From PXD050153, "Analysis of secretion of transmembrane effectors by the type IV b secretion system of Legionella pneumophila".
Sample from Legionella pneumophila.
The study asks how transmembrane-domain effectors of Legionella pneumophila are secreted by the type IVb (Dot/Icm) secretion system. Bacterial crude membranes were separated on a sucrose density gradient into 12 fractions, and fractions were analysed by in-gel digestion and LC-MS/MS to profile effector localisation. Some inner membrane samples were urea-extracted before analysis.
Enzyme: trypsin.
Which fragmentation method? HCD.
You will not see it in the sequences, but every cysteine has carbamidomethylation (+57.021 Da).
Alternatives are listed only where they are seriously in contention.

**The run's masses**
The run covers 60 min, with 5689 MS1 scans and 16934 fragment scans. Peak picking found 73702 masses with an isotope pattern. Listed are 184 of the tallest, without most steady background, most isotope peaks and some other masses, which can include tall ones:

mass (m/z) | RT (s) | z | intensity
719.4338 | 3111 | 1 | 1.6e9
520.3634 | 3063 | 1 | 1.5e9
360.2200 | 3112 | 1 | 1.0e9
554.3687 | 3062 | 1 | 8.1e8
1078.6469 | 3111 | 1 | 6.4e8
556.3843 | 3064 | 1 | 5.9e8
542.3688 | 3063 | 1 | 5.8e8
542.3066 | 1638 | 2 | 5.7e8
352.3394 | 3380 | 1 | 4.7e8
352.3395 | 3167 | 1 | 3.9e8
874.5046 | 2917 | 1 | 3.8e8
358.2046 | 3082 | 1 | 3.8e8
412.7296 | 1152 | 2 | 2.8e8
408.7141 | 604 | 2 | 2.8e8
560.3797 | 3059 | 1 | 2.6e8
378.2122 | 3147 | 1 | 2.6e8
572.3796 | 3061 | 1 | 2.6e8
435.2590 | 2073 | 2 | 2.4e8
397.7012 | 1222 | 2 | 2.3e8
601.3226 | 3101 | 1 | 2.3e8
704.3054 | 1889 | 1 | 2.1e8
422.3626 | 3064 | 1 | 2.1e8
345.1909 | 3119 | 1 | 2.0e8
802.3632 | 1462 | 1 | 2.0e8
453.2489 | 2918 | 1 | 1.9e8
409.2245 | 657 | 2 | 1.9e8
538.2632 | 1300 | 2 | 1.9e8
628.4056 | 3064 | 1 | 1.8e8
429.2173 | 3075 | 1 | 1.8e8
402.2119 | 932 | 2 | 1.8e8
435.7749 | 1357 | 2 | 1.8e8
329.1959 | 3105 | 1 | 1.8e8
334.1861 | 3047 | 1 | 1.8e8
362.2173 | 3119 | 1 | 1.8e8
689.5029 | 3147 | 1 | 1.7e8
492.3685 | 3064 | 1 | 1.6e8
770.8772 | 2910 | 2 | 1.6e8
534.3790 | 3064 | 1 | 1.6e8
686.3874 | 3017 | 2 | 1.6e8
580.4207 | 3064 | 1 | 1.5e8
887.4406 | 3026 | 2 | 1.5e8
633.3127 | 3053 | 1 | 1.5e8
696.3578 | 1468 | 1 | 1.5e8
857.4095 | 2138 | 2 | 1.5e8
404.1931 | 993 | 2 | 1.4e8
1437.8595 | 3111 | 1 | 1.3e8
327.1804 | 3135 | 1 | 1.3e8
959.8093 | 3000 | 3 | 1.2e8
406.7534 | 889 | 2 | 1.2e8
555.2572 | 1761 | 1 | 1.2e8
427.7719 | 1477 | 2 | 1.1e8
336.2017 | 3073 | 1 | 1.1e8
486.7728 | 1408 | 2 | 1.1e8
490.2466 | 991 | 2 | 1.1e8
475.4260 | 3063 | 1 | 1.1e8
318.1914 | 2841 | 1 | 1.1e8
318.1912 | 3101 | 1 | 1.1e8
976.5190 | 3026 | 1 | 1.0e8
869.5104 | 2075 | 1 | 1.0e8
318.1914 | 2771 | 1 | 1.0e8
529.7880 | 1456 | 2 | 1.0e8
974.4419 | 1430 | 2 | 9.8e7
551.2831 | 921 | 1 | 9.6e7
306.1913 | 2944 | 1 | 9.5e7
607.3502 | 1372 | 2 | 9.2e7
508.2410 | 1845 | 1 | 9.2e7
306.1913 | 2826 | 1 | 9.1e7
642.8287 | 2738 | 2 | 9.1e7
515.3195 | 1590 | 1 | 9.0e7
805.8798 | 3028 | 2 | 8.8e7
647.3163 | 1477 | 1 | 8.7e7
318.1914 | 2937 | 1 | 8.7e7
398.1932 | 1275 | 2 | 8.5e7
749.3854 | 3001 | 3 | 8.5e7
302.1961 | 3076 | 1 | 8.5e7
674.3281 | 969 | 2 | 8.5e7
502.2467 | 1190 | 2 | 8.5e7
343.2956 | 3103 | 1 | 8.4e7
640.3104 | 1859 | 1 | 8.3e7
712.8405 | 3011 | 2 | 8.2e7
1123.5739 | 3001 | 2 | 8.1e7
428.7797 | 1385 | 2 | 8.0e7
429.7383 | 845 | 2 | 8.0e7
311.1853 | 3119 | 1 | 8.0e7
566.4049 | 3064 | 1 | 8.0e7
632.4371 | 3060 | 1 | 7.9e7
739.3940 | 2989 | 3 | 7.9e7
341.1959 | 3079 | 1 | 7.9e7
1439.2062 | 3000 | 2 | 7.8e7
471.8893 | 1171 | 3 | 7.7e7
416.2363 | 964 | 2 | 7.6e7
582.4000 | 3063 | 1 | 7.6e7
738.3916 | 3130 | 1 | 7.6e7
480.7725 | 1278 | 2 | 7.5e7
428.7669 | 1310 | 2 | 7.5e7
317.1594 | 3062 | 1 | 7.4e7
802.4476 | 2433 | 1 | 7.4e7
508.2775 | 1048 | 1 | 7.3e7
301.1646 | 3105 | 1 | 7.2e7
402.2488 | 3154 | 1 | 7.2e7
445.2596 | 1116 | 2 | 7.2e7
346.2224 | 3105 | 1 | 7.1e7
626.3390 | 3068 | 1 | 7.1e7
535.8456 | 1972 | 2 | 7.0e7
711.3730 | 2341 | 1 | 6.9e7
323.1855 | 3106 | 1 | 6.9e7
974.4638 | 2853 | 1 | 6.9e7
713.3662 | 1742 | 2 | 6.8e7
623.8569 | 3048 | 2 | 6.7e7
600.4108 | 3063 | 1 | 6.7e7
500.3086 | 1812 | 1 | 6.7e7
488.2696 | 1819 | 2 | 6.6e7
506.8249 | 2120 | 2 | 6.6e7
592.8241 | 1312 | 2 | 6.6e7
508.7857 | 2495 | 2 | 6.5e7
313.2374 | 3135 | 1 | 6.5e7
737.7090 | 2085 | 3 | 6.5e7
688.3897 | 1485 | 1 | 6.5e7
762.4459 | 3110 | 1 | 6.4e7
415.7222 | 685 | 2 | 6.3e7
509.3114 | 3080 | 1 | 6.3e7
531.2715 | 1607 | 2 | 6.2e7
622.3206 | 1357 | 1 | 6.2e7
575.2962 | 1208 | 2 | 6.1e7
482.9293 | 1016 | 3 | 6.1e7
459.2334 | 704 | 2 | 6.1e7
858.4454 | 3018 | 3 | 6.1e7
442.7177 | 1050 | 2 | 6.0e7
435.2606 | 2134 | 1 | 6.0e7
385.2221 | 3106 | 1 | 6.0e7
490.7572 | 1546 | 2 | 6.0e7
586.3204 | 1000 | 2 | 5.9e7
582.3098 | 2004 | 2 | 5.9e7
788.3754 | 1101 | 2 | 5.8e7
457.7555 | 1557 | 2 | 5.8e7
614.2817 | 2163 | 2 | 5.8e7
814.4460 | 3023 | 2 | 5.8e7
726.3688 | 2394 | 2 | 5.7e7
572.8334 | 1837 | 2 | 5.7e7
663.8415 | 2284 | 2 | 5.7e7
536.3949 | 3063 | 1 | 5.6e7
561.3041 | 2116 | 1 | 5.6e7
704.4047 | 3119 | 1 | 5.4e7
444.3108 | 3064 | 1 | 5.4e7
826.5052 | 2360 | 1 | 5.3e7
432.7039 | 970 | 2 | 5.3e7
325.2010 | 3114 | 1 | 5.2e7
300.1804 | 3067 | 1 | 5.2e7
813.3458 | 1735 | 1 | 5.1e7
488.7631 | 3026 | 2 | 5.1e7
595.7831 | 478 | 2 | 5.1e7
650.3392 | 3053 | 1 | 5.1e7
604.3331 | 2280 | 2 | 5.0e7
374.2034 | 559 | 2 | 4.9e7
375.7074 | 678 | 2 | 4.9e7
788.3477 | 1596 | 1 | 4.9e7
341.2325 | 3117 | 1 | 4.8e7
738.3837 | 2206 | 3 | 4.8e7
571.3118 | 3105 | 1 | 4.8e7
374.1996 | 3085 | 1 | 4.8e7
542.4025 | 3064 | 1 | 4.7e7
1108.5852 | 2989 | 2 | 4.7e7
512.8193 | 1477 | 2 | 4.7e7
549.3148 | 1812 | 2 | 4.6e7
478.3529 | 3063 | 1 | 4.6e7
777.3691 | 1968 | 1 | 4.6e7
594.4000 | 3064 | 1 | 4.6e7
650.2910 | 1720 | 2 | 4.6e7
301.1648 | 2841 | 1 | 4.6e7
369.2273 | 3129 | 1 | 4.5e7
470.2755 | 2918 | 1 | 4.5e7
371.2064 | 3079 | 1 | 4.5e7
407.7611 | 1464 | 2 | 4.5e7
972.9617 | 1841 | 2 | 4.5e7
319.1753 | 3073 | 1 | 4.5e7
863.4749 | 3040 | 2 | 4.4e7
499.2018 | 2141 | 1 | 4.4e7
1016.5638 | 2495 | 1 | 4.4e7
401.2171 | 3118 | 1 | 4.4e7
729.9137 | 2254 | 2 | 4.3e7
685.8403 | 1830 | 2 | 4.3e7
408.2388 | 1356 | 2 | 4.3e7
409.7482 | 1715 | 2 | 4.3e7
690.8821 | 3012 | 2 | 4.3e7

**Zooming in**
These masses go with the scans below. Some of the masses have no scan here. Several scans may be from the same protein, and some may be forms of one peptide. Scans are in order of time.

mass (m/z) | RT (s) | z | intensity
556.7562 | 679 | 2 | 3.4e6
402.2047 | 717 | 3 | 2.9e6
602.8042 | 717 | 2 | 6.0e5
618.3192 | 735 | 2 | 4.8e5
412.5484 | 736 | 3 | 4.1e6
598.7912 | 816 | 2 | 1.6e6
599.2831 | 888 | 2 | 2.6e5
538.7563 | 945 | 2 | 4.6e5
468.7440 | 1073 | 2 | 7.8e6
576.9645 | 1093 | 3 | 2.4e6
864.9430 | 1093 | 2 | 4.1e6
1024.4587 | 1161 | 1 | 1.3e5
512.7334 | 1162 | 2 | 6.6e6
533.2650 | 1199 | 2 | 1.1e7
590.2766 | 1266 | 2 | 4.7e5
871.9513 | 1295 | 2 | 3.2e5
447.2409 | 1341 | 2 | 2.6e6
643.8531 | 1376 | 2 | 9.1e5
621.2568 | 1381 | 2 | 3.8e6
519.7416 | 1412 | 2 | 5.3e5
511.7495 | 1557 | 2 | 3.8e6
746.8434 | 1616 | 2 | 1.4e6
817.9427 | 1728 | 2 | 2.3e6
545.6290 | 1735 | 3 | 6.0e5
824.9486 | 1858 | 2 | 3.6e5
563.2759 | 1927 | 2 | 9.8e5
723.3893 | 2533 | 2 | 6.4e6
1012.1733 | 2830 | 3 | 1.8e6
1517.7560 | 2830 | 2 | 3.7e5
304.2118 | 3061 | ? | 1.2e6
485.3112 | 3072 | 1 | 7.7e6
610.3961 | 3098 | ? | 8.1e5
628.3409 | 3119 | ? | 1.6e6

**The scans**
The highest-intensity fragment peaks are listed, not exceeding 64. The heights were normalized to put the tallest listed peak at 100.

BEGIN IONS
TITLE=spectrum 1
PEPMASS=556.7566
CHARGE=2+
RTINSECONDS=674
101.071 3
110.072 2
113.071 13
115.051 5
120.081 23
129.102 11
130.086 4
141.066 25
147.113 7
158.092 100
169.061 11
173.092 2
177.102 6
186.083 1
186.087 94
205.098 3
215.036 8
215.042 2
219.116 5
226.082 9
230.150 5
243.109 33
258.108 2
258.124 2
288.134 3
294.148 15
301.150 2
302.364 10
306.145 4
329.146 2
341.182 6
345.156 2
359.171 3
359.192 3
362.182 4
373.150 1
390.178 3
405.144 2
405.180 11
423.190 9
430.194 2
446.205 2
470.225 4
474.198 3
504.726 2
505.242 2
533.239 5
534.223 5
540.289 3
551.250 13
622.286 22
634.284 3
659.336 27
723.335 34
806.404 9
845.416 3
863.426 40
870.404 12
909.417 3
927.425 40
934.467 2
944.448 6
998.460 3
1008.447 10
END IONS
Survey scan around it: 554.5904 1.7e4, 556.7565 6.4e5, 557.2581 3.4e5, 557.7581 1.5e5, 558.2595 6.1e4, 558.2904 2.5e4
Sequence: NAGFTAQEM[Oxidation]K
Certainty: very strong
Explained peaks: {"101.071": "immonium Q", "120.081": "immonium F", "129.102": "y1-H2O", "130.086": "y1-NH3", "147.113": "y1", "158.092": "a2", "169.061": "b2-NH3", "173.092": "int(TA)", "177.102": "int(GF-CO)", "186.087": "b2", "205.098": "int(GF)", "226.082": "b3-NH3", "230.150": "y2-CH4SO", "243.109": "b3", "258.108": "int(QE)", "288.134": "int(GFT-H2O)", "294.148": "y2", "301.150": "int(TAQ)", "306.145": "int(GFT)", "329.146": "int(AQE)", "359.192": "y3-CH4SO", "362.182": "a4", "373.150": "b4-NH3", "390.178": "b4", "405.144": "int(QEM[Oxidation])", "405.180": "y3-H2O", "423.190": "y3", "430.194": "int(TAQE)", "474.198": "b5-NH3", "533.239": "y4-H2O", "534.223": "y4-NH3", "551.250": "y4", "622.286": "y5", "659.336": "y6-CH4SO", "723.335": "y6", "806.404": "y7-CH4SO", "863.426": "y8-CH4SO", "870.404": "y7", "909.417": "y8-H2O", "927.425": "y8", "934.467": "y9-CH4SO", "998.460": "y9"}

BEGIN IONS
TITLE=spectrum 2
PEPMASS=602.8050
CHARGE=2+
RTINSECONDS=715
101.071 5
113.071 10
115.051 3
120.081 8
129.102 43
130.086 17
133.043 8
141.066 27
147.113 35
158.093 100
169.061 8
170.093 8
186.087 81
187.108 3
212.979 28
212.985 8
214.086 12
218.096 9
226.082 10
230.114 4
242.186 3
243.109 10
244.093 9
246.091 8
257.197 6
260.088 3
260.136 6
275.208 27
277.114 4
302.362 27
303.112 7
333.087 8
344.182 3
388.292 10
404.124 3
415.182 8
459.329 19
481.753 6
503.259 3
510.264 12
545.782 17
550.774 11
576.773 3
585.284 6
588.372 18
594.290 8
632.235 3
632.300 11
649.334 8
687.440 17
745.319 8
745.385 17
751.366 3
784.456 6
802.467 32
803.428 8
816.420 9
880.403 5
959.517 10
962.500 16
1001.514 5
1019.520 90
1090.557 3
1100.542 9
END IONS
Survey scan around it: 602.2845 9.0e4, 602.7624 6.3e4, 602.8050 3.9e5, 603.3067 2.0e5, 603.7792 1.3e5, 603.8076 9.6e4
Sequence: NAGCDVEALKK
Certainty: very strong
Explained peaks: {"129.102": "y1-H2O", "130.086": "y1-NH3", "133.043": "immonium C(cam)", "147.113": "y1", "158.093": "a2", "169.061": "b2-NH3", "186.087": "b2", "226.082": "b3-NH3", "242.186": "int(LK)", "243.109": "b3", "257.197": "y2-H2O", "275.208": "y2", "333.087": "int(GCD)", "388.292": "y3", "404.124": "int(AGCD)", "415.182": "int(DVEA)", "459.329": "y4", "481.753": "y8++", "510.264": "y9++", "545.782": "y10++", "588.372": "y5", "594.290": "precursor-NH3++", "687.440": "y6", "784.456": "y7-H2O", "802.467": "y7", "962.500": "y8", "1001.514": "y9-H2O", "1019.520": "y9", "1090.557": "y10"}

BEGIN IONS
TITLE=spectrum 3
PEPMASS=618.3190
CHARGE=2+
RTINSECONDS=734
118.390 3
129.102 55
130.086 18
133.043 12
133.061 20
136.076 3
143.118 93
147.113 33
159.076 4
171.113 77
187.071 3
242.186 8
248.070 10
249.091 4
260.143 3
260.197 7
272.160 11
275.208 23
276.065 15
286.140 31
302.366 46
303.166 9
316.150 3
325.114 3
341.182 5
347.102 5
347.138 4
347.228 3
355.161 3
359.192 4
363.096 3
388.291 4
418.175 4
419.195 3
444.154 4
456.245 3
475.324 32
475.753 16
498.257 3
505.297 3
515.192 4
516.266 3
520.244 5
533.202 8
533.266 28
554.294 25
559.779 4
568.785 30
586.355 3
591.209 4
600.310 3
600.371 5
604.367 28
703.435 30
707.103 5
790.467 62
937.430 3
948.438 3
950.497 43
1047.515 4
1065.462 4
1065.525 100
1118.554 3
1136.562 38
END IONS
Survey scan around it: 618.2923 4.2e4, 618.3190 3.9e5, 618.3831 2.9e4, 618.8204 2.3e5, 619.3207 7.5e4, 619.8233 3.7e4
Sequence: VADCSVESLKK
Certainty: very strong
Explained peaks: {"129.102": "y1-H2O", "130.086": "y1-NH3", "133.043": "immonium C(cam)", "143.118": "a2", "147.113": "y1", "159.076": "int(AD-CO)", "171.113": "b2", "187.071": "int(AD)", "242.186": "int(LK)", "248.070": "int(CS)", "275.208": "y2", "276.065": "int(DC)", "286.140": "b3", "316.150": "int(SVE)", "347.102": "int(ADC)", "347.138": "int(CSV)", "363.096": "int(DCS)", "388.291": "y3", "475.324": "y4", "475.753": "y8++", "515.192": "b5-H2O", "533.202": "b5", "533.266": "y9++", "559.779": "y10-H2O++", "568.785": "y10++", "586.355": "y5-H2O", "604.367": "y5", "703.435": "y6", "790.467": "y7", "950.497": "y8", "1047.515": "y9-H2O", "1065.525": "y9", "1118.554": "y10-H2O", "1136.562": "y10"}

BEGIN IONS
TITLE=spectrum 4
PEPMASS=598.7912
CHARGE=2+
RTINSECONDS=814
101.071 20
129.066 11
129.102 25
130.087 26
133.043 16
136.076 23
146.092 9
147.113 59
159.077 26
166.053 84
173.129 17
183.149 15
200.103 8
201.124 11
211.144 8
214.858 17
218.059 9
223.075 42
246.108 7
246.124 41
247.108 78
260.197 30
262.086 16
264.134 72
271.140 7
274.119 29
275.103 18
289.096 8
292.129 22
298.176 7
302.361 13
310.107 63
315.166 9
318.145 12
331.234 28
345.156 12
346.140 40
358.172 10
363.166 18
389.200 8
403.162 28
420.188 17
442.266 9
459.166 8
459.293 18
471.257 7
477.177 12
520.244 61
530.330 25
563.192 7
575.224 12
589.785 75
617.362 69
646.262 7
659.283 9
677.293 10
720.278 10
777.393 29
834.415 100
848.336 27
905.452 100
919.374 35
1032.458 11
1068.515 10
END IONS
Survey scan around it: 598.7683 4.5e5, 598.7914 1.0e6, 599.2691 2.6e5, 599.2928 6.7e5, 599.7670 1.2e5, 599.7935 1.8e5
Sequence: QYAGCSAQALK
Certainty: very strong
Explained peaks: {"101.071": "a1", "129.066": "int(AG)", "129.102": "y1-H2O", "130.087": "y1-NH3", "133.043": "immonium C(cam)", "136.076": "immonium Y", "147.113": "y1", "159.077": "int(SA)", "200.103": "int(AQ)", "218.059": "int(GC)", "260.197": "y2", "264.134": "a2", "271.140": "int(AQA)", "274.119": "b2-H2O", "275.103": "b2-NH3", "289.096": "int(AGC)", "292.129": "b2", "331.234": "y3", "345.156": "b3-H2O", "346.140": "b3-NH3", "358.172": "int(SAQA)", "363.166": "b3", "389.200": "y7++", "403.162": "b4-NH3", "420.188": "b4", "442.266": "y4-NH3", "459.293": "y4", "530.330": "y5", "563.192": "b5-NH3", "589.785": "precursor-H2O++", "617.362": "y6", "720.278": "b7-H2O", "777.393": "y7", "834.415": "y8", "848.336": "b8-H2O", "905.452": "y9", "919.374": "b9-H2O", "1032.458": "b10-H2O", "1068.515": "y10"}

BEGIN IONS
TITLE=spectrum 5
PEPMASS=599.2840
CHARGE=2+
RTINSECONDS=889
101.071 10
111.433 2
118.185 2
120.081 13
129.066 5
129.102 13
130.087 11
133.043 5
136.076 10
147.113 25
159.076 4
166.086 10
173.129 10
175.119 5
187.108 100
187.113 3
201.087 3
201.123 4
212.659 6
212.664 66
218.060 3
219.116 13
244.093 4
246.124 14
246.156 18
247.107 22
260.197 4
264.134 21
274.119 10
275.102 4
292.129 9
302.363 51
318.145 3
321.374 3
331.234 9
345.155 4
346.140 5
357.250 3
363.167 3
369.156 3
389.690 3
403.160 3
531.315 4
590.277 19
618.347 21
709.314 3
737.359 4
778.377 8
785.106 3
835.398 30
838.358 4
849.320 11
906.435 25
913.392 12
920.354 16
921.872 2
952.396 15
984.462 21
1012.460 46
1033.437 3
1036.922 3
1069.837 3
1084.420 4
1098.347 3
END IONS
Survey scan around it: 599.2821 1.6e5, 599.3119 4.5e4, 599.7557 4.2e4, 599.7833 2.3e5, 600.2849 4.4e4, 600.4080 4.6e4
Compared with scan 4, the neutral mass is about 0.99 Da heavier. Shared peaks include scan 4's b2, b3, y1, y2 and y3. Moved by the same mass, divided by the ion's charge: scan 4's y5 to 531.315, y6 to 618.347, y7 to 778.377, y7++ to 389.690, y8 to 835.398.
Sequence: QYAGCSAQ[Deamidated]ALK
Certainty: very strong
Explained peaks: {"101.071": "a1", "129.102": "y1-H2O", "130.087": "y1-NH3", "133.043": "immonium C(cam)", "136.076": "immonium Y", "147.113": "y1", "260.197": "y2", "264.134": "a2", "274.119": "b2-H2O", "275.102": "b2-NH3", "292.129": "b2", "331.234": "y3", "345.155": "b3-H2O", "346.140": "b3-NH3", "363.167": "b3", "389.690": "y7++", "403.160": "b4-NH3", "531.315": "y5", "590.277": "precursor-H2O++", "618.347": "y6", "778.377": "y7", "835.398": "y8", "849.320": "b8-H2O", "906.435": "y9", "920.354": "b9-H2O", "1033.437": "b10-H2O"}

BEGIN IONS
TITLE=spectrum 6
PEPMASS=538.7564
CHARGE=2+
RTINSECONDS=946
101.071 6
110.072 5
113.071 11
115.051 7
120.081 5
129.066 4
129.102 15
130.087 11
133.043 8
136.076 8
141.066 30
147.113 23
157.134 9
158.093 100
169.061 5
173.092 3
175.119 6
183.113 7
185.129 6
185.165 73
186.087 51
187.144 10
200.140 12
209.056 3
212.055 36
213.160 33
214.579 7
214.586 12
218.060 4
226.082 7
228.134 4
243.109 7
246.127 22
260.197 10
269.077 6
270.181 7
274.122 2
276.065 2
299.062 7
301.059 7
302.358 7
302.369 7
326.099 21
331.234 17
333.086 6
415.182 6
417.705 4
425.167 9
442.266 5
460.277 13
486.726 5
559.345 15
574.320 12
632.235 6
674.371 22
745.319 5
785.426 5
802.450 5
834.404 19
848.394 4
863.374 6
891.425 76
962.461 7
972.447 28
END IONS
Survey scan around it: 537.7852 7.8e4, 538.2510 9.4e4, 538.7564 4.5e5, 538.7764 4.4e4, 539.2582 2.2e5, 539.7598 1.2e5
Compared with scan 2, the neutral mass is about 128.10 Da lighter. Shared peaks include that scan's b2, b3 and y1. Moved by the same mass: scan 2's y3 to 260.197 (y2 here), y4 to 331.234 (y3 here), y5 to 460.277 (y4 here), y6 to 559.345 (y5 here), y7 to 674.371 (y6 here).
Sequence: NAGCDVEALK
Certainty: very strong
Explained peaks: {"101.071": "int(AG-CO)", "129.066": "int(AG)", "129.102": "y1-H2O", "130.087": "y1-NH3", "133.043": "immonium C(cam)", "147.113": "y1", "157.134": "int(AL-CO)", "158.093": "a2", "169.061": "b2-NH3", "185.129": "int(AL)", "186.087": "b2", "218.060": "int(GC)", "226.082": "b3-NH3", "243.109": "b3", "260.197": "y2", "276.065": "int(CD)", "331.234": "y3", "333.086": "int(GCD)", "415.182": "int(DVEA)", "417.705": "y7++", "442.266": "y4-H2O", "460.277": "y4", "559.345": "y5", "674.371": "y6", "834.404": "y7", "891.425": "y8", "962.461": "y9"}

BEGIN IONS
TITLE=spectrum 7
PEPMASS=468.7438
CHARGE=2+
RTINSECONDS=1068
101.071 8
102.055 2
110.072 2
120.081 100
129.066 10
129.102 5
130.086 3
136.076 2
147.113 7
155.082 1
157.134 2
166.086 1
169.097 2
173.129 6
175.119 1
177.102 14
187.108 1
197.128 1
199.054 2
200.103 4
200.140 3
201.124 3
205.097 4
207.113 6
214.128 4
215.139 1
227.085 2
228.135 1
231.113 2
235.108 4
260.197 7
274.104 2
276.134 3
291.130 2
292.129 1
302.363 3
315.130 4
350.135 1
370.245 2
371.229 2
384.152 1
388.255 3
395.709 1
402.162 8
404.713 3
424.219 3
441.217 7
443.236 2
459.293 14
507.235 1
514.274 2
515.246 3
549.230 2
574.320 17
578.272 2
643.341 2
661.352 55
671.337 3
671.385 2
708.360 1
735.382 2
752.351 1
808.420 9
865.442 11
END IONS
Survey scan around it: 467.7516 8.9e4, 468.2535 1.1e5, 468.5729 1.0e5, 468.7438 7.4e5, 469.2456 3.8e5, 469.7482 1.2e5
Sequence: AGFSDAQIK
Certainty: very strong
Explained peaks: {"101.071": "a2", "120.081": "immonium F", "129.066": "b2", "129.102": "y1-H2O", "130.086": "y1-NH3", "147.113": "y1", "177.102": "int(GF-CO)", "200.103": "int(AQ)", "205.097": "int(GF)", "207.113": "int(FS-CO)", "235.108": "int(FS)", "260.197": "y2", "274.104": "int(SDA)", "276.134": "b3", "292.129": "int(GFS)", "315.130": "int(DAQ)", "350.135": "int(FSD)", "370.245": "y3-H2O", "371.229": "y3-NH3", "388.255": "y3", "395.709": "y7-H2O++", "402.162": "int(SDAQ)", "404.713": "y7++", "424.219": "y8-H2O++", "459.293": "y4", "549.230": "b6", "574.320": "y5", "643.341": "y6-H2O", "661.352": "y6", "808.420": "y7", "865.442": "y8"}

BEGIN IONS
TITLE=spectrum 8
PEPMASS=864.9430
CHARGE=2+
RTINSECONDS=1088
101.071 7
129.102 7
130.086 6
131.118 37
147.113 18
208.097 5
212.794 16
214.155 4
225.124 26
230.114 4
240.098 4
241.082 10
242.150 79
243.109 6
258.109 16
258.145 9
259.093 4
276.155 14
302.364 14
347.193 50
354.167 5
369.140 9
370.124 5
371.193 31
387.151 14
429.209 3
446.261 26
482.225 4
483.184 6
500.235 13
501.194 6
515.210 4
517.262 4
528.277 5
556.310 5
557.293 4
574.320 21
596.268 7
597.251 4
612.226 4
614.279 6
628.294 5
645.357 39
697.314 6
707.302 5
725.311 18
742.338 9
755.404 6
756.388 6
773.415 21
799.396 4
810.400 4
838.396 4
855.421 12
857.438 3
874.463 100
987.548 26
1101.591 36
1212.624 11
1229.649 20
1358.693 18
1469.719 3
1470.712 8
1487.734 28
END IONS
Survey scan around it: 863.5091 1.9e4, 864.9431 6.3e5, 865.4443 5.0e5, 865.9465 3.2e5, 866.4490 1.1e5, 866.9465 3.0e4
Sequence: LQEEQNITQAQVAEK
Certainty: very strong
Explained peaks: {"101.071": "immonium Q", "129.102": "y1-H2O", "130.086": "y1-NH3", "147.113": "y1", "214.155": "a2", "225.124": "b2-NH3", "230.114": "int(TQ)", "240.098": "int(QE-H2O)", "241.082": "int(EE-H2O)", "242.150": "b2", "243.109": "int(QN)", "258.109": "int(QE)", "258.145": "y2-H2O", "259.093": "int(EE)", "276.155": "y2", "347.193": "y3", "354.167": "b3-NH3", "369.140": "int(QEE-H2O)", "371.193": "b3", "387.151": "int(QEE)", "429.209": "int(TQAQ)", "446.261": "y4", "482.225": "b4-H2O", "500.235": "b4", "501.194": "int(EEQN)", "515.210": "int(QEEQ)", "556.310": "y5-H2O", "557.293": "y5-NH3", "574.320": "y5", "628.294": "b5", "645.357": "y6", "725.311": "b6-NH3", "742.338": "b6", "755.404": "y7-H2O", "756.388": "y7-NH3", "773.415": "y7", "799.396": "y14-H2O++", "838.396": "b7-NH3", "855.421": "b7", "857.438": "y8-NH3", "874.463": "y8", "987.548": "y9", "1101.591": "y10", "1212.624": "y11-NH3", "1229.649": "y11", "1358.693": "y12", "1469.719": "y13-H2O", "1470.712": "y13-NH3", "1487.734": "y13"}

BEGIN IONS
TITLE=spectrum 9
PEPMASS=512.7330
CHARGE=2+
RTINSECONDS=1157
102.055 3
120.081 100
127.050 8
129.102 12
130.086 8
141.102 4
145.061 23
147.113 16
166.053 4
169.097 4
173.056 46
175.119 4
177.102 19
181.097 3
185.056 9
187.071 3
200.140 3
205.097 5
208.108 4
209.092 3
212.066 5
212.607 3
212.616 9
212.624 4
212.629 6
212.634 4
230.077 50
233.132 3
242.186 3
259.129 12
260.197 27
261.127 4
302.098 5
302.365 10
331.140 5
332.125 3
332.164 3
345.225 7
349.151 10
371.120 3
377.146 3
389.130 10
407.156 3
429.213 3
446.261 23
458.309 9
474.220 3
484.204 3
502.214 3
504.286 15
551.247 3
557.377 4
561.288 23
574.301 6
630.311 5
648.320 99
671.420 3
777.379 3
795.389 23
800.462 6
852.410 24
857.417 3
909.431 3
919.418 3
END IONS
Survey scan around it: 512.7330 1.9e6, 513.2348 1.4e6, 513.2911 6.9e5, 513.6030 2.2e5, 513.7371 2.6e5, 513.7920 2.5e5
Sequence: DGGFSDGELK
Certainty: very strong
Explained peaks: {"102.055": "immonium E", "120.081": "immonium F", "129.102": "y1-H2O", "130.086": "y1-NH3", "145.061": "a2", "147.113": "y1", "173.056": "b2", "177.102": "int(GF-CO)", "187.071": "int(GE)", "205.097": "int(GF)", "212.066": "b3-H2O", "230.077": "b3", "242.186": "y2-H2O", "260.197": "y2", "302.098": "int(DGE)", "349.151": "a4", "377.146": "b4", "389.130": "int(SDGE)", "407.156": "int(GFSD)", "446.261": "y4", "561.288": "y5", "630.311": "y6-H2O", "648.320": "y6", "777.379": "y7-H2O", "795.389": "y7", "852.410": "y8", "909.431": "y9"}
Looks chimeric with: QPENVIAVR, charge 2, m/z 513.29; its peaks: y1 175.119, y3 345.225, y4 458.309, y5 557.377, y6 671.420, y7 800.462

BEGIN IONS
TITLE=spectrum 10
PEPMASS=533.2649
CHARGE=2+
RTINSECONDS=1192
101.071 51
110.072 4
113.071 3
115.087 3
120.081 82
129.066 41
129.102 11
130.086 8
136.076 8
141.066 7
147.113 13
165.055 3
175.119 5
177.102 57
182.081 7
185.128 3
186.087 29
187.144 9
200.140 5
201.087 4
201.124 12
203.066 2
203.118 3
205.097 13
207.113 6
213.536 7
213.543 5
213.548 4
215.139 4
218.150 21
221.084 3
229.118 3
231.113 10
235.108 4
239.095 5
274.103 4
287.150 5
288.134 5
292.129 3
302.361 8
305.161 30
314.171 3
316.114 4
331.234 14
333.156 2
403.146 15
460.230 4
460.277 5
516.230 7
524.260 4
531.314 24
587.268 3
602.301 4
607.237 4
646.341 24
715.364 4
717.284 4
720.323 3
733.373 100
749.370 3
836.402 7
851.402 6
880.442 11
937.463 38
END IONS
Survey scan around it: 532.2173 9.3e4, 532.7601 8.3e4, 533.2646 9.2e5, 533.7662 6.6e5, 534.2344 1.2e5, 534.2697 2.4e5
Sequence: GAGFSDAEIAK
Certainty: very strong
Explained peaks: {"101.071": "a2", "120.081": "immonium F", "129.066": "b2", "129.102": "y1-H2O", "130.086": "y1-NH3", "147.113": "y1", "177.102": "int(GF-CO)", "185.128": "int(IA)", "186.087": "b3", "200.140": "y2-H2O", "201.087": "int(AE)", "201.124": "y2-NH3", "203.066": "int(SD)", "205.097": "int(GF)", "207.113": "int(FS-CO)", "218.150": "y2", "235.108": "int(FS)", "274.103": "int(SDA)", "292.129": "int(GFS)", "305.161": "a4", "314.171": "int(AEI)", "316.114": "int(DAE)", "331.234": "y3", "333.156": "b4", "403.146": "int(SDAE)", "460.230": "y9-H2O++", "460.277": "y4", "524.260": "precursor-H2O++", "531.314": "y5", "646.341": "y6", "715.364": "y7-H2O", "717.284": "b8-H2O", "733.373": "y7", "880.442": "y8", "937.463": "y9"}

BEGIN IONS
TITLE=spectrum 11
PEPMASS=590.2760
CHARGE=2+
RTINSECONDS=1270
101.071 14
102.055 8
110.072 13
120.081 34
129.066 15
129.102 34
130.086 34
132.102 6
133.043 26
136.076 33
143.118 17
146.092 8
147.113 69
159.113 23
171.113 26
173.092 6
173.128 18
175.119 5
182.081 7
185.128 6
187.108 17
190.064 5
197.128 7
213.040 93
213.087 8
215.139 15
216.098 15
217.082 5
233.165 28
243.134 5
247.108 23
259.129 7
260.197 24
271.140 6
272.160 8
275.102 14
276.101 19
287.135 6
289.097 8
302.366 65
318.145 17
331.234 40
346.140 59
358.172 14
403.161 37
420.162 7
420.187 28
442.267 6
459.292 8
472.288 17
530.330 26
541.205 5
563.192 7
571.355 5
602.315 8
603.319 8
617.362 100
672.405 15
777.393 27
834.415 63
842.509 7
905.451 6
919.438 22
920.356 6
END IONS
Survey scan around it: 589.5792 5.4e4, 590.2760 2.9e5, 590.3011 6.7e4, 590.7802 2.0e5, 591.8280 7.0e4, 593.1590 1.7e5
Compared with scan 4, this peptide measures about 17.03 Da lighter. Recurring here: scan 4's y2, y3, y4, y5, y6, y7, y8 and y9. Moved by the same mass: scan 4's b2 to 275.102, b3 to 346.140, b4 to 403.161.
Sequence: [Gln->pyro-Glu]-QYAGCSAQALK
Certainty: very strong
Explained peaks: {"101.071": "immonium Q", "129.066": "int(AG)", "129.102": "y1-H2O", "130.086": "y1-NH3", "133.043": "immonium C(cam)", "136.076": "immonium Y", "147.113": "y1", "185.128": "int(AL)", "247.108": "a2", "260.197": "y2", "271.140": "int(AQA)", "275.102": "b2", "287.135": "int(SAQ)", "289.097": "int(AGC)", "318.145": "a3", "331.234": "y3", "346.140": "b3", "358.172": "int(SAQA)", "403.161": "b4", "442.267": "y4-NH3", "459.292": "y4", "530.330": "y5", "563.192": "b5", "617.362": "y6", "777.393": "y7", "834.415": "y8", "905.451": "y9", "920.356": "b9"}

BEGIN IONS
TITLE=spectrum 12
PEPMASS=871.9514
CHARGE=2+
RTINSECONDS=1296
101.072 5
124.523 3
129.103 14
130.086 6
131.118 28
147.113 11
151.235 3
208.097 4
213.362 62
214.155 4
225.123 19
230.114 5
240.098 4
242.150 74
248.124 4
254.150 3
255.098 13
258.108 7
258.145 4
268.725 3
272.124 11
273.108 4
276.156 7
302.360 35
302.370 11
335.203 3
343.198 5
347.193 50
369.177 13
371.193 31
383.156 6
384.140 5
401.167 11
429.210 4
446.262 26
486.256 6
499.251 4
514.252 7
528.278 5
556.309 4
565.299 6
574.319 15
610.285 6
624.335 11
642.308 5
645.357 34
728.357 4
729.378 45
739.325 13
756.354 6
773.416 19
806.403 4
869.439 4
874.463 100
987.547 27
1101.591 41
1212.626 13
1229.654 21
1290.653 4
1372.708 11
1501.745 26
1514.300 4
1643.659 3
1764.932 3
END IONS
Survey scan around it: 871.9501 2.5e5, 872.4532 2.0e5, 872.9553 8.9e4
Relative to scan 8, the neutral mass is about 14.02 Da heavier. The peaks in common include that scan's y4, y5, y6, y7, y8, y9, y10 and y11. Shifted by that mass: scan 8's b4 to 514.252, b5 to 642.308, b6 to 756.354, b7 to 869.439, y12 to 1372.708.
Sequence: LQEE[Methyl]QNITQAQVAEK
Certainty: strong
Explained peaks: {"101.072": "immonium Q", "129.103": "y1-H2O", "130.086": "y1-NH3", "147.113": "y1", "214.155": "a2", "225.123": "b2-NH3", "230.114": "int(TQ)", "240.098": "int(QE-H2O)", "242.150": "b2", "255.098": "int(EE[Methyl]-H2O)", "258.108": "int(QE)", "258.145": "y2-H2O", "272.124": "int(E[Methyl]Q)", "273.108": "int(EE[Methyl])", "276.156": "y2", "343.198": "a3", "347.193": "y3", "371.193": "b3", "383.156": "int(QEE[Methyl]-H2O)", "401.167": "int(QEE[Methyl])", "429.210": "int(TQAQ)", "446.262": "y4", "486.256": "a4", "499.251": "int(E[Methyl]QNI)", "514.252": "b4", "556.309": "y5-H2O", "574.319": "y5", "642.308": "b5", "645.357": "y6", "728.357": "a6", "739.325": "b6-NH3", "756.354": "b6", "773.416": "y7", "806.403": "y14-H2O++", "869.439": "b7", "874.463": "y8", "987.547": "y9", "1101.591": "y10", "1212.626": "y11-NH3", "1229.654": "y11", "1372.708": "y12", "1501.745": "y13"}

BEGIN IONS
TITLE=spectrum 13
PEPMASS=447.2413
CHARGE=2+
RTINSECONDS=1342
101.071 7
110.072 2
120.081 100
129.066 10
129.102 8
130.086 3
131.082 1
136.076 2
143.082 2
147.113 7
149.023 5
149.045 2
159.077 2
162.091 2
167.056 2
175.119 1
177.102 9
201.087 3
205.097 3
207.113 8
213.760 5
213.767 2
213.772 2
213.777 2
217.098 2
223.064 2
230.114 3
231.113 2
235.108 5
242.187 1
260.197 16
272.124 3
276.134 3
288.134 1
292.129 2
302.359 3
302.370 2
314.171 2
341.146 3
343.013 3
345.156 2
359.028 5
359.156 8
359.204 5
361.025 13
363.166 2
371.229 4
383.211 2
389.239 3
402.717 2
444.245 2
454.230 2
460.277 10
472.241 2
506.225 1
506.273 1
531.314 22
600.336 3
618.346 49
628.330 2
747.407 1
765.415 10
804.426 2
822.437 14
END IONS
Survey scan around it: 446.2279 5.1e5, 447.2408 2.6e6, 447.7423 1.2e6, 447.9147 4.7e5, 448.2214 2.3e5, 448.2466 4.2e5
Sequence: AGFSAAELK
Certainty: very strong
Explained peaks: {"101.071": "a2", "120.081": "immonium F", "129.066": "b2", "129.102": "y1-H2O", "130.086": "y1-NH3", "131.082": "int(SA-CO)", "143.082": "int(AA)", "147.113": "y1", "159.077": "int(SA)", "177.102": "int(GF-CO)", "201.087": "int(AE)", "205.097": "int(GF)", "207.113": "int(FS-CO)", "217.098": "int(FS-H2O)", "230.114": "int(SAA)", "235.108": "int(FS)", "242.187": "y2-H2O", "260.197": "y2", "272.124": "int(AAE)", "276.134": "b3", "292.129": "int(GFS)", "314.171": "int(AEL)", "345.156": "b4-H2O", "359.156": "int(SAAE)", "363.166": "b4", "371.229": "y3-H2O", "383.211": "y7++", "389.239": "y3", "402.717": "y8-H2O++", "460.277": "y4", "531.314": "y5", "600.336": "y6-H2O", "618.346": "y6", "747.407": "y7-H2O", "765.415": "y7", "804.426": "y8-H2O", "822.437": "y8"}

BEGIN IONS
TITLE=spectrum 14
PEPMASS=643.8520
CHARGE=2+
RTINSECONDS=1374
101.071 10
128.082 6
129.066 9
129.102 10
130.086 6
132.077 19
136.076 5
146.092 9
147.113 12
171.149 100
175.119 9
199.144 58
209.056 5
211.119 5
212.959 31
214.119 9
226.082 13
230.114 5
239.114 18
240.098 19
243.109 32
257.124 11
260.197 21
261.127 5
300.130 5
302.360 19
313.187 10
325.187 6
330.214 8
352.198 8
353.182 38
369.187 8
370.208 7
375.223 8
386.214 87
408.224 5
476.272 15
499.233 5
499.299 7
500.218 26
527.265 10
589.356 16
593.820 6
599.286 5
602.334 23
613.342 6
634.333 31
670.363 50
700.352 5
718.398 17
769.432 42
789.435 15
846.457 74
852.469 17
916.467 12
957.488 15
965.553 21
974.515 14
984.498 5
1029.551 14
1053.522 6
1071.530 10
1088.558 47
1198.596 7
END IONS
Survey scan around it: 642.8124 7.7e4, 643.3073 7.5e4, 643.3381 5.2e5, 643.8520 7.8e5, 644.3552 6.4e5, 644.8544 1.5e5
Sequence: VVNQGAQ[Deamidated]LTDLK
Certainty: very strong
Explained peaks: {"101.071": "immonium Q", "129.066": "int(GA)", "129.102": "y1-H2O", "130.086": "y1-NH3", "147.113": "y1", "171.149": "a2", "199.144": "b2", "214.119": "int(VN)", "243.109": "int(NQ)", "257.124": "int(QGA)", "260.197": "y2", "300.130": "int(NQG)", "313.187": "b3", "375.223": "y3", "386.214": "y7-H2O++", "476.272": "y4", "589.356": "y5", "718.398": "y6", "789.435": "y7", "846.457": "y8", "957.488": "y9-NH3", "974.515": "y9", "1071.530": "y10-NH3", "1088.558": "y10"}

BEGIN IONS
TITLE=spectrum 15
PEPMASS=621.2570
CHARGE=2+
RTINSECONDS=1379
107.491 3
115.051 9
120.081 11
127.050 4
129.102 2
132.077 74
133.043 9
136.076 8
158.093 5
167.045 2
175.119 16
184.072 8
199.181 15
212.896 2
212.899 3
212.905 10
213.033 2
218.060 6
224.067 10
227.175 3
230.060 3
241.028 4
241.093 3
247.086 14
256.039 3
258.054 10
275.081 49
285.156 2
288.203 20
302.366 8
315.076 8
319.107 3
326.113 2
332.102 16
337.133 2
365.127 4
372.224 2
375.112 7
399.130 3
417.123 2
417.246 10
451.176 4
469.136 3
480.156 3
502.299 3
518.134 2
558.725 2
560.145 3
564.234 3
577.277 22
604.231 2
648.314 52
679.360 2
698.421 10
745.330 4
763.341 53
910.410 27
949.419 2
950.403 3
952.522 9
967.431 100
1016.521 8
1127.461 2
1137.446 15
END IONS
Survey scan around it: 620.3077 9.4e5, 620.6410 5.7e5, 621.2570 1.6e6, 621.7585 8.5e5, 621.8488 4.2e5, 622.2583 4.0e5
Sequence: NCGFDACELR
Certainty: very strong
Explained peaks: {"120.081": "immonium F", "133.043": "immonium C(cam)", "158.093": "y1-NH3", "175.119": "y1", "218.060": "int(CG)", "247.086": "a2", "258.054": "b2-NH3", "275.081": "b2", "288.203": "y2", "315.076": "b3-NH3", "332.102": "b3", "365.127": "int(CGF)", "417.246": "y3", "480.156": "int(CGFD)", "564.234": "y9++", "577.277": "y4", "648.314": "y5", "745.330": "y6-H2O", "763.341": "y6", "910.410": "y7", "949.419": "y8-H2O", "950.403": "y8-NH3", "967.431": "y8", "1127.461": "y9"}

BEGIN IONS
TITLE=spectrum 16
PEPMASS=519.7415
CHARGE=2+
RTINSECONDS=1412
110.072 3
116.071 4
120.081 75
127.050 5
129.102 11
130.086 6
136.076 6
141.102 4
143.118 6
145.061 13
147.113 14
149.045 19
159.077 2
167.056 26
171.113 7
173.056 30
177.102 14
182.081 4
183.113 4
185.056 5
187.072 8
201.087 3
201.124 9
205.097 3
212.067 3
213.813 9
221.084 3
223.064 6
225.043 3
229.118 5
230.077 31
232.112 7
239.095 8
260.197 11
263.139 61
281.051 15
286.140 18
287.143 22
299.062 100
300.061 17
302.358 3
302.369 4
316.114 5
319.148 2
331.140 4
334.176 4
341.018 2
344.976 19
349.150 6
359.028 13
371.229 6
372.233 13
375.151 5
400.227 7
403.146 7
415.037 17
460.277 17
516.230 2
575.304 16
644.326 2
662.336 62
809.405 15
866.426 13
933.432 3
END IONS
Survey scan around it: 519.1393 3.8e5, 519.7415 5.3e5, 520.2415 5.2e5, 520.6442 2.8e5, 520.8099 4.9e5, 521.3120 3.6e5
Compared with scan 9, the neutral mass is about 14.02 Da heavier. Recurring here: scan 9's b2, b3, y1 and y2. Moved by the same mass: that scan's y4 to 460.277, y5 to 575.304, y6 to 662.336, y7 to 809.405, y8 to 866.426.
Sequence: DGGFSDGE[Methyl]LK
Certainty: moderate
Explained peaks: {"120.081": "immonium F", "129.102": "y1-H2O", "130.086": "y1-NH3", "145.061": "a2", "147.113": "y1", "173.056": "b2", "212.067": "b3-H2O", "230.077": "b3", "260.197": "y2", "316.114": "int(DGE[Methyl])", "349.150": "int(GGFS)", "403.146": "int(SDGE[Methyl])", "460.277": "y4", "575.304": "y5", "644.326": "y6-H2O", "662.336": "y6", "809.405": "y7", "866.426": "y8"}

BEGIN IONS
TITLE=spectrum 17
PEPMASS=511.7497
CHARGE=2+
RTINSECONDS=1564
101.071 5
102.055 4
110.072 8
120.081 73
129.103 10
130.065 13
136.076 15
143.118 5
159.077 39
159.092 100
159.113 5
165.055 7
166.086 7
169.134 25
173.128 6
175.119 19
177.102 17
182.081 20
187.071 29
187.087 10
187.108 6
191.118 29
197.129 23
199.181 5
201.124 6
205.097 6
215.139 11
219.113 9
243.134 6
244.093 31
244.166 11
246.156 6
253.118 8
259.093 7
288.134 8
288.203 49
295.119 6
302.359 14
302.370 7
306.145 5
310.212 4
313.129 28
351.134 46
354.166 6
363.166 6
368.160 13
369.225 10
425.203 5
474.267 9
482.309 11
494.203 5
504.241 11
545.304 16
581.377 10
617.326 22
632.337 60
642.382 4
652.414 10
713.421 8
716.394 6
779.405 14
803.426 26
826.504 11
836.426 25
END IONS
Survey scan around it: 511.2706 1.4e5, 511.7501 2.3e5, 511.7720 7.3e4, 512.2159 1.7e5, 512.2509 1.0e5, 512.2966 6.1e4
Sequence: DAGFSAADLR
Certainty: very strong
Explained peaks: {"120.081": "immonium F", "159.077": "a2", "175.119": "y1", "187.071": "b2", "244.093": "b3", "288.134": "int(FSA-H2O)", "288.203": "y2", "306.145": "int(FSA)", "363.166": "int(AGFS)", "474.267": "y4", "545.304": "y5", "632.337": "y6", "779.405": "y7", "836.426": "y8"}

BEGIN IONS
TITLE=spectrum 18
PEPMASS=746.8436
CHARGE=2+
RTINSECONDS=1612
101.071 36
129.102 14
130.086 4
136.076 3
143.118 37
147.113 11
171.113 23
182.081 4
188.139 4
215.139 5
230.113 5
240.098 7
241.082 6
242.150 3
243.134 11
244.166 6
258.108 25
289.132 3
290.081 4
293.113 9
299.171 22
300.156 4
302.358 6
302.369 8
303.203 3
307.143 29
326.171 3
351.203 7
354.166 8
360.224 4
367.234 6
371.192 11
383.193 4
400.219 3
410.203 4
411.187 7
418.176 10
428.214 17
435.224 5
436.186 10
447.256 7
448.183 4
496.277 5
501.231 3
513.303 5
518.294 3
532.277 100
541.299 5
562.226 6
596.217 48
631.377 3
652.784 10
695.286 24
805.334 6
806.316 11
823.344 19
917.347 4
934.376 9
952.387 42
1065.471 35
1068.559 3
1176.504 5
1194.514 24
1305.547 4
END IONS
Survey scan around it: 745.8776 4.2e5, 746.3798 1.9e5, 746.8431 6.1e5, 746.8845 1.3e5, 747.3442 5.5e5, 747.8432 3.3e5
Sequence: GLQELEQVCECK
Certainty: very strong
Explained peaks: {"101.071": "immonium Q", "129.102": "y1-H2O", "130.086": "y1-NH3", "143.118": "a2", "147.113": "y1", "171.113": "b2", "215.139": "int(EL-CO)", "230.113": "int(QE-CO)", "240.098": "int(QE-H2O)", "242.150": "int(LQ)", "243.134": "int(EL)", "258.108": "int(QE)", "289.132": "y2-H2O", "290.081": "int(CE)", "299.171": "b3", "307.143": "y2", "371.192": "int(LQE)", "400.219": "a4", "410.203": "b4-H2O", "411.187": "b4-NH3", "418.176": "y3-H2O", "428.214": "b4", "436.186": "y3", "513.303": "a5", "541.299": "b5", "596.217": "y4", "652.784": "y10-H2O++", "695.286": "y5", "805.334": "y6-H2O", "806.316": "y6-NH3", "823.344": "y6", "934.376": "y7-H2O", "952.387": "y7", "1065.471": "y8", "1176.504": "y9-H2O", "1194.514": "y9", "1305.547": "y10-NH3"}

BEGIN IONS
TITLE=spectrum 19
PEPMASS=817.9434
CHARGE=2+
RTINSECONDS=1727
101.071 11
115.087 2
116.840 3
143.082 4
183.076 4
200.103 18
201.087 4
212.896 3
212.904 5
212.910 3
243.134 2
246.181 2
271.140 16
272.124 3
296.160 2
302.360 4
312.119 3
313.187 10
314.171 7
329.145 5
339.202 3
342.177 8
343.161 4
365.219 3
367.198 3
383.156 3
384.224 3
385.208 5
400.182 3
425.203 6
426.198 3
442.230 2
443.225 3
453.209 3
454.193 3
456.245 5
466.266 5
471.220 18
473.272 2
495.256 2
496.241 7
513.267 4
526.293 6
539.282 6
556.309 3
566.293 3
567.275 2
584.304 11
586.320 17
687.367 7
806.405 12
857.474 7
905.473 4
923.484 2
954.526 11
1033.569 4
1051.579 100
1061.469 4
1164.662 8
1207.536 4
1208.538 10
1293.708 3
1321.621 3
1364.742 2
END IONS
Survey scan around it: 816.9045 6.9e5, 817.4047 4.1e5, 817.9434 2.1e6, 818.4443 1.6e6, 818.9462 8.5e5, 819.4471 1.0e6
Sequence: AAQAELPPGITPQDVK
Certainty: very strong
Explained peaks: {"101.071": "immonium Q", "115.087": "a2", "143.082": "b2", "183.076": "int(AE-H2O)", "200.103": "int(AQ)", "201.087": "int(AE)", "243.134": "int(EL)", "246.181": "y2", "271.140": "b3", "296.160": "int(AEL-H2O)", "314.171": "int(AEL)", "329.145": "int(QAE)", "342.177": "b4", "343.161": "int(QDV)", "365.219": "int(LPPG)", "400.182": "int(AQAE)", "442.230": "int(QAEL)", "443.225": "a5", "453.209": "b5-H2O", "454.193": "b5-NH3", "466.266": "int(PPGIT)", "471.220": "b5", "526.293": "y10++", "556.309": "a6", "566.293": "b6-H2O", "567.275": "b6-NH3", "584.304": "b6", "586.320": "y5", "687.367": "y6", "857.474": "y8", "954.526": "y9", "1033.569": "y10-H2O", "1051.579": "y10", "1164.662": "y11", "1293.708": "y12", "1364.742": "y13"}

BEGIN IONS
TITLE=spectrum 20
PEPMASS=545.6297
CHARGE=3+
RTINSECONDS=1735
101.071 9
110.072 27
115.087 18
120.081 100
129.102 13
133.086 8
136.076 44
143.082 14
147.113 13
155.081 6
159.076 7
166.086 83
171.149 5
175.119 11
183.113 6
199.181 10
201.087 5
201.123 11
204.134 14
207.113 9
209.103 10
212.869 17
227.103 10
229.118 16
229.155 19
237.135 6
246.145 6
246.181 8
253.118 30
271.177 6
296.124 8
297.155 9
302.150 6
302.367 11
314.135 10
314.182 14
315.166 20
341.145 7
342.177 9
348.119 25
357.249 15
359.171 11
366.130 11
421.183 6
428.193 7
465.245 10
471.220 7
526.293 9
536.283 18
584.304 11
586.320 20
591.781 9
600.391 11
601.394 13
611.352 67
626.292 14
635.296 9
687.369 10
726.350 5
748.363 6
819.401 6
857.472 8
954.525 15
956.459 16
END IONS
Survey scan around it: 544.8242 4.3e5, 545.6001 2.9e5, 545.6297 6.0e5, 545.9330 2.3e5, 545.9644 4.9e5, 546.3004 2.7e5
Same neutral mass as scan 19, at another charge and at about the same time. The peaks in common include that scan's b5, b6, y2, y5, y6, y8, y9 and y10++.
Sequence: AAQAELPPGITPQDVK
Certainty: very strong
Explained peaks: {"101.071": "immonium Q", "115.087": "a2", "129.102": "y1-H2O", "143.082": "b2", "147.113": "y1", "229.155": "y2-NH3", "246.181": "y2", "314.182": "a4", "342.177": "b4", "471.220": "b5", "526.293": "y10++", "584.304": "b6", "586.320": "y5", "687.369": "y6", "857.472": "y8", "954.525": "y9"}

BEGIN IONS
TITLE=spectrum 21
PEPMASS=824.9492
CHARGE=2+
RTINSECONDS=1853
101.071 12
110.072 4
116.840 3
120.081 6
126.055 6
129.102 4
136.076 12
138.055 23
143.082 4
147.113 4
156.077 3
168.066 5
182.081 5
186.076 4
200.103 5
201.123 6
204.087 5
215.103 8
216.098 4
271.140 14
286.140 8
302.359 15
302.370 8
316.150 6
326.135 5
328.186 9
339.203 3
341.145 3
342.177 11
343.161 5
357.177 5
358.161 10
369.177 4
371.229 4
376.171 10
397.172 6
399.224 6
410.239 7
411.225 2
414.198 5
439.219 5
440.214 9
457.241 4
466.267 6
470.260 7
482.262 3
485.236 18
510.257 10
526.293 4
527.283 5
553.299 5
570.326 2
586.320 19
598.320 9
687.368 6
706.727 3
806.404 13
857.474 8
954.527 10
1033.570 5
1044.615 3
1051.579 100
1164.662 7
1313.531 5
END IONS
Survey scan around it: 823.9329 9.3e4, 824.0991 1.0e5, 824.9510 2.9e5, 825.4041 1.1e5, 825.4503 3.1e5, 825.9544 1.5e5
Against scan 19, this peptide measures about 14.01 Da heavier. The peaks in common include that scan's b4, y5, y6, y8, y9, y10, y10++ and y11. Moved by the same mass: that scan's b5 to 485.236, b6 to 598.320.
Sequence: AAQAE[Methyl]LPPGITPQDVK
Certainty: strong
Explained peaks: {"101.071": "immonium Q", "129.102": "y1-H2O", "143.082": "b2", "147.113": "y1", "200.103": "int(AQ)", "215.103": "int(AE[Methyl])", "271.140": "b3", "328.186": "int(AE[Methyl]L)", "341.145": "int(PQD)", "342.177": "b4", "343.161": "int(QAE[Methyl])", "414.198": "int(AQAE[Methyl])", "440.214": "int(PQDV)", "457.241": "a5", "466.267": "int(PPGIT)", "485.236": "b5", "526.293": "y10++", "570.326": "a6", "586.320": "y5", "598.320": "b6", "687.368": "y6", "857.474": "y8", "954.527": "y9", "1033.570": "y10-H2O", "1051.579": "y10", "1164.662": "y11"}

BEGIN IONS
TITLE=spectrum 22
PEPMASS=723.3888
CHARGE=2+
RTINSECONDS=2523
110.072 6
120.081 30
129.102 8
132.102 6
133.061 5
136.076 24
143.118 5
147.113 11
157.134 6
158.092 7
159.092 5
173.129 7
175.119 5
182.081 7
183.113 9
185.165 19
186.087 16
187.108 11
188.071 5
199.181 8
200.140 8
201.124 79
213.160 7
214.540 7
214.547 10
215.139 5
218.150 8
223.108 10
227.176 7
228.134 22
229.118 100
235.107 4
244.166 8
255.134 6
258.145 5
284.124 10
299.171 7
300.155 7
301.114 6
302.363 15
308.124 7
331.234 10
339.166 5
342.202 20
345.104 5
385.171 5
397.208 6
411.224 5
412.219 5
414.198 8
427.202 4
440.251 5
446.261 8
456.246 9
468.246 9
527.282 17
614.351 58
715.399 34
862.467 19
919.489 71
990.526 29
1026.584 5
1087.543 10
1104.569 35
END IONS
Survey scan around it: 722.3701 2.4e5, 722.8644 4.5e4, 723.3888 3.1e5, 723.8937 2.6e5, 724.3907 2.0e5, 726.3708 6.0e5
Sequence: DLLNAGFTPADLAK
Certainty: very strong
Explained peaks: {"120.081": "immonium F", "129.102": "y1-H2O", "147.113": "y1", "158.092": "int(NA-CO)", "186.087": "int(NA)", "199.181": "int(LL-CO)", "200.140": "y2-H2O", "201.124": "a2", "218.150": "y2", "227.176": "int(LL)", "228.134": "int(LN)", "229.118": "b2", "284.124": "int(PAD)", "299.171": "int(LNA)", "300.155": "int(ADL)", "331.234": "y3", "342.202": "b3", "385.171": "int(TPAD)", "397.208": "int(PADL)", "446.261": "y4", "456.246": "b4", "468.246": "int(PADLA)", "527.282": "b5", "614.351": "y6", "715.399": "y7", "862.467": "y8", "919.489": "y9", "990.526": "y10", "1087.543": "y11-NH3", "1104.569": "y11"}

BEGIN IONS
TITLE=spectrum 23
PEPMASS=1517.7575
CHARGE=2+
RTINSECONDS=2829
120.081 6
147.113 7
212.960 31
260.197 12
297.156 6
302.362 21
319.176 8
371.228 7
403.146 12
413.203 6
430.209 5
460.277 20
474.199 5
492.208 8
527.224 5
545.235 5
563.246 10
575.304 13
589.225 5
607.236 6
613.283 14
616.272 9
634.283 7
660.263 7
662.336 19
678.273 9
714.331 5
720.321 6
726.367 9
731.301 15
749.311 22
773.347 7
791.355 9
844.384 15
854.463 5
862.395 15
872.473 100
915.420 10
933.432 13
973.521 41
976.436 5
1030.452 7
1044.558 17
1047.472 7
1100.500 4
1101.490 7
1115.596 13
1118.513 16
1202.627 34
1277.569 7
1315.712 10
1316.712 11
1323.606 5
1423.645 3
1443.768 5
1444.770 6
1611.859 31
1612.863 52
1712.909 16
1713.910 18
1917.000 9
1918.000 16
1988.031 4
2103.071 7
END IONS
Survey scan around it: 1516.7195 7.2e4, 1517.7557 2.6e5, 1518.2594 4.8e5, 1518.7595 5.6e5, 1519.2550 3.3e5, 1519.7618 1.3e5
Sequence: AAGFTDADLANAGFTPAQISAATPLSDAEIK
Certainty: very strong
Explained peaks: {"120.081": "immonium F", "147.113": "y1", "260.197": "y2", "297.156": "int(PAQ)", "371.228": "y3-H2O", "403.146": "int(TDAD)", "413.203": "int(PLSD)", "430.209": "b5-H2O", "460.277": "y4", "545.235": "b6-H2O", "563.246": "b6", "575.304": "y5", "613.283": "int(PLSDAE)", "616.272": "b7-H2O", "634.283": "b7", "662.336": "y6", "731.301": "b8-H2O", "749.311": "b8", "844.384": "b9-H2O", "854.463": "y8-H2O", "862.395": "b9", "872.473": "y8", "915.420": "b10-H2O", "933.432": "b10", "973.521": "y9", "1030.452": "b11-NH3", "1044.558": "y10", "1047.472": "b11", "1100.500": "b12-H2O", "1101.490": "b12-NH3", "1115.596": "y11", "1118.513": "b12", "1202.627": "y12", "1315.712": "y13", "1316.712": "y13 13C", "1423.645": "b15", "1443.768": "y14", "1444.770": "y14 13C", "1611.859": "y16", "1612.863": "y16 13C", "1712.909": "y17", "1713.910": "y17 13C", "1917.000": "y19", "1918.000": "y19 13C", "1988.031": "y20"}

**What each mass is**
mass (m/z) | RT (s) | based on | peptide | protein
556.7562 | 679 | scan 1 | NAGFTAQEM[Oxidation]K | icmE
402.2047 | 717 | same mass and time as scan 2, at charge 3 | NAGCDVEALKK | icmE
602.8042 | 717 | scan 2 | NAGCDVEALKK | icmE
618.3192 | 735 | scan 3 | VADCSVESLKK | icmE
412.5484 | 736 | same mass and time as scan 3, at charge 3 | VADCSVESLKK | icmE
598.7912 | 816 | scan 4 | QYAGCSAQALK | icmE
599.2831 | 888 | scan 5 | QYAGCSAQ[Deamidated]ALK | icmE
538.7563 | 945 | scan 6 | NAGCDVEALK | icmE
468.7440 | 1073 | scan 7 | AGFSDAQIK | icmE
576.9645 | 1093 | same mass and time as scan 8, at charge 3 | LQEEQNITQAQVAEK | icmE
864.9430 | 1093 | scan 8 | LQEEQNITQAQVAEK | icmE
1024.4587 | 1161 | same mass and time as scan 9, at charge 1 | DGGFSDGELK | icmE
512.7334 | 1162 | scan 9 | DGGFSDGELK | icmE
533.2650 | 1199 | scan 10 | GAGFSDAEIAK | icmE
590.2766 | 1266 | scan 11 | [Gln->pyro-Glu]-QYAGCSAQALK | icmE
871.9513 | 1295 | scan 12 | LQEE[Methyl]QNITQAQVAEK | icmE
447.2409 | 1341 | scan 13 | AGFSAAELK | icmE
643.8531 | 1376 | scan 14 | VVNQGAQ[Deamidated]LTDLK | icmE
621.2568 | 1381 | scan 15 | NCGFDACELR | icmE
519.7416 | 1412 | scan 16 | DGGFSDGE[Methyl]LK (uncertain) | icmE, if the peptide is right
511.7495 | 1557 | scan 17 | DAGFSAADLR | icmE
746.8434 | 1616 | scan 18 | GLQELEQVCECK | icmE
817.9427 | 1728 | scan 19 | AAQAELPPGITPQDVK | icmE
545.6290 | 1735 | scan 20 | AAQAELPPGITPQDVK | icmE
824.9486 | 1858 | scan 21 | AAQAE[Methyl]LPPGITPQDVK | icmE
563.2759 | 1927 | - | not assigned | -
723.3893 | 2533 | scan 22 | DLLNAGFTPADLAK | icmE
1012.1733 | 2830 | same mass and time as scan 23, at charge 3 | AAGFTDADLANAGFTPAQISAATPLSDAEIK | icmE
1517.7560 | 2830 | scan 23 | AAGFTDADLANAGFTPAQISAATPLSDAEIK | icmE
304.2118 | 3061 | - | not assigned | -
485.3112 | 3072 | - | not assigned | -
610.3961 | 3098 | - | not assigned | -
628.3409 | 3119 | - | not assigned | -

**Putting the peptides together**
- Scans 1, 2, 3, 4, 5, 6, 7, 8, 9, 10, 11, 12, 13, 14, 15, 17, 18, 19, 20, 21, 22 and 23: 17 peptides of IcmE protein (icmE, O53087). These scans cover residues 75-89, 152-163, 177-188, 212-252, 311-320, 322-330, 338-387, 400-441 and 520-530 of its 1048 residues. Scan 16 may belong here too.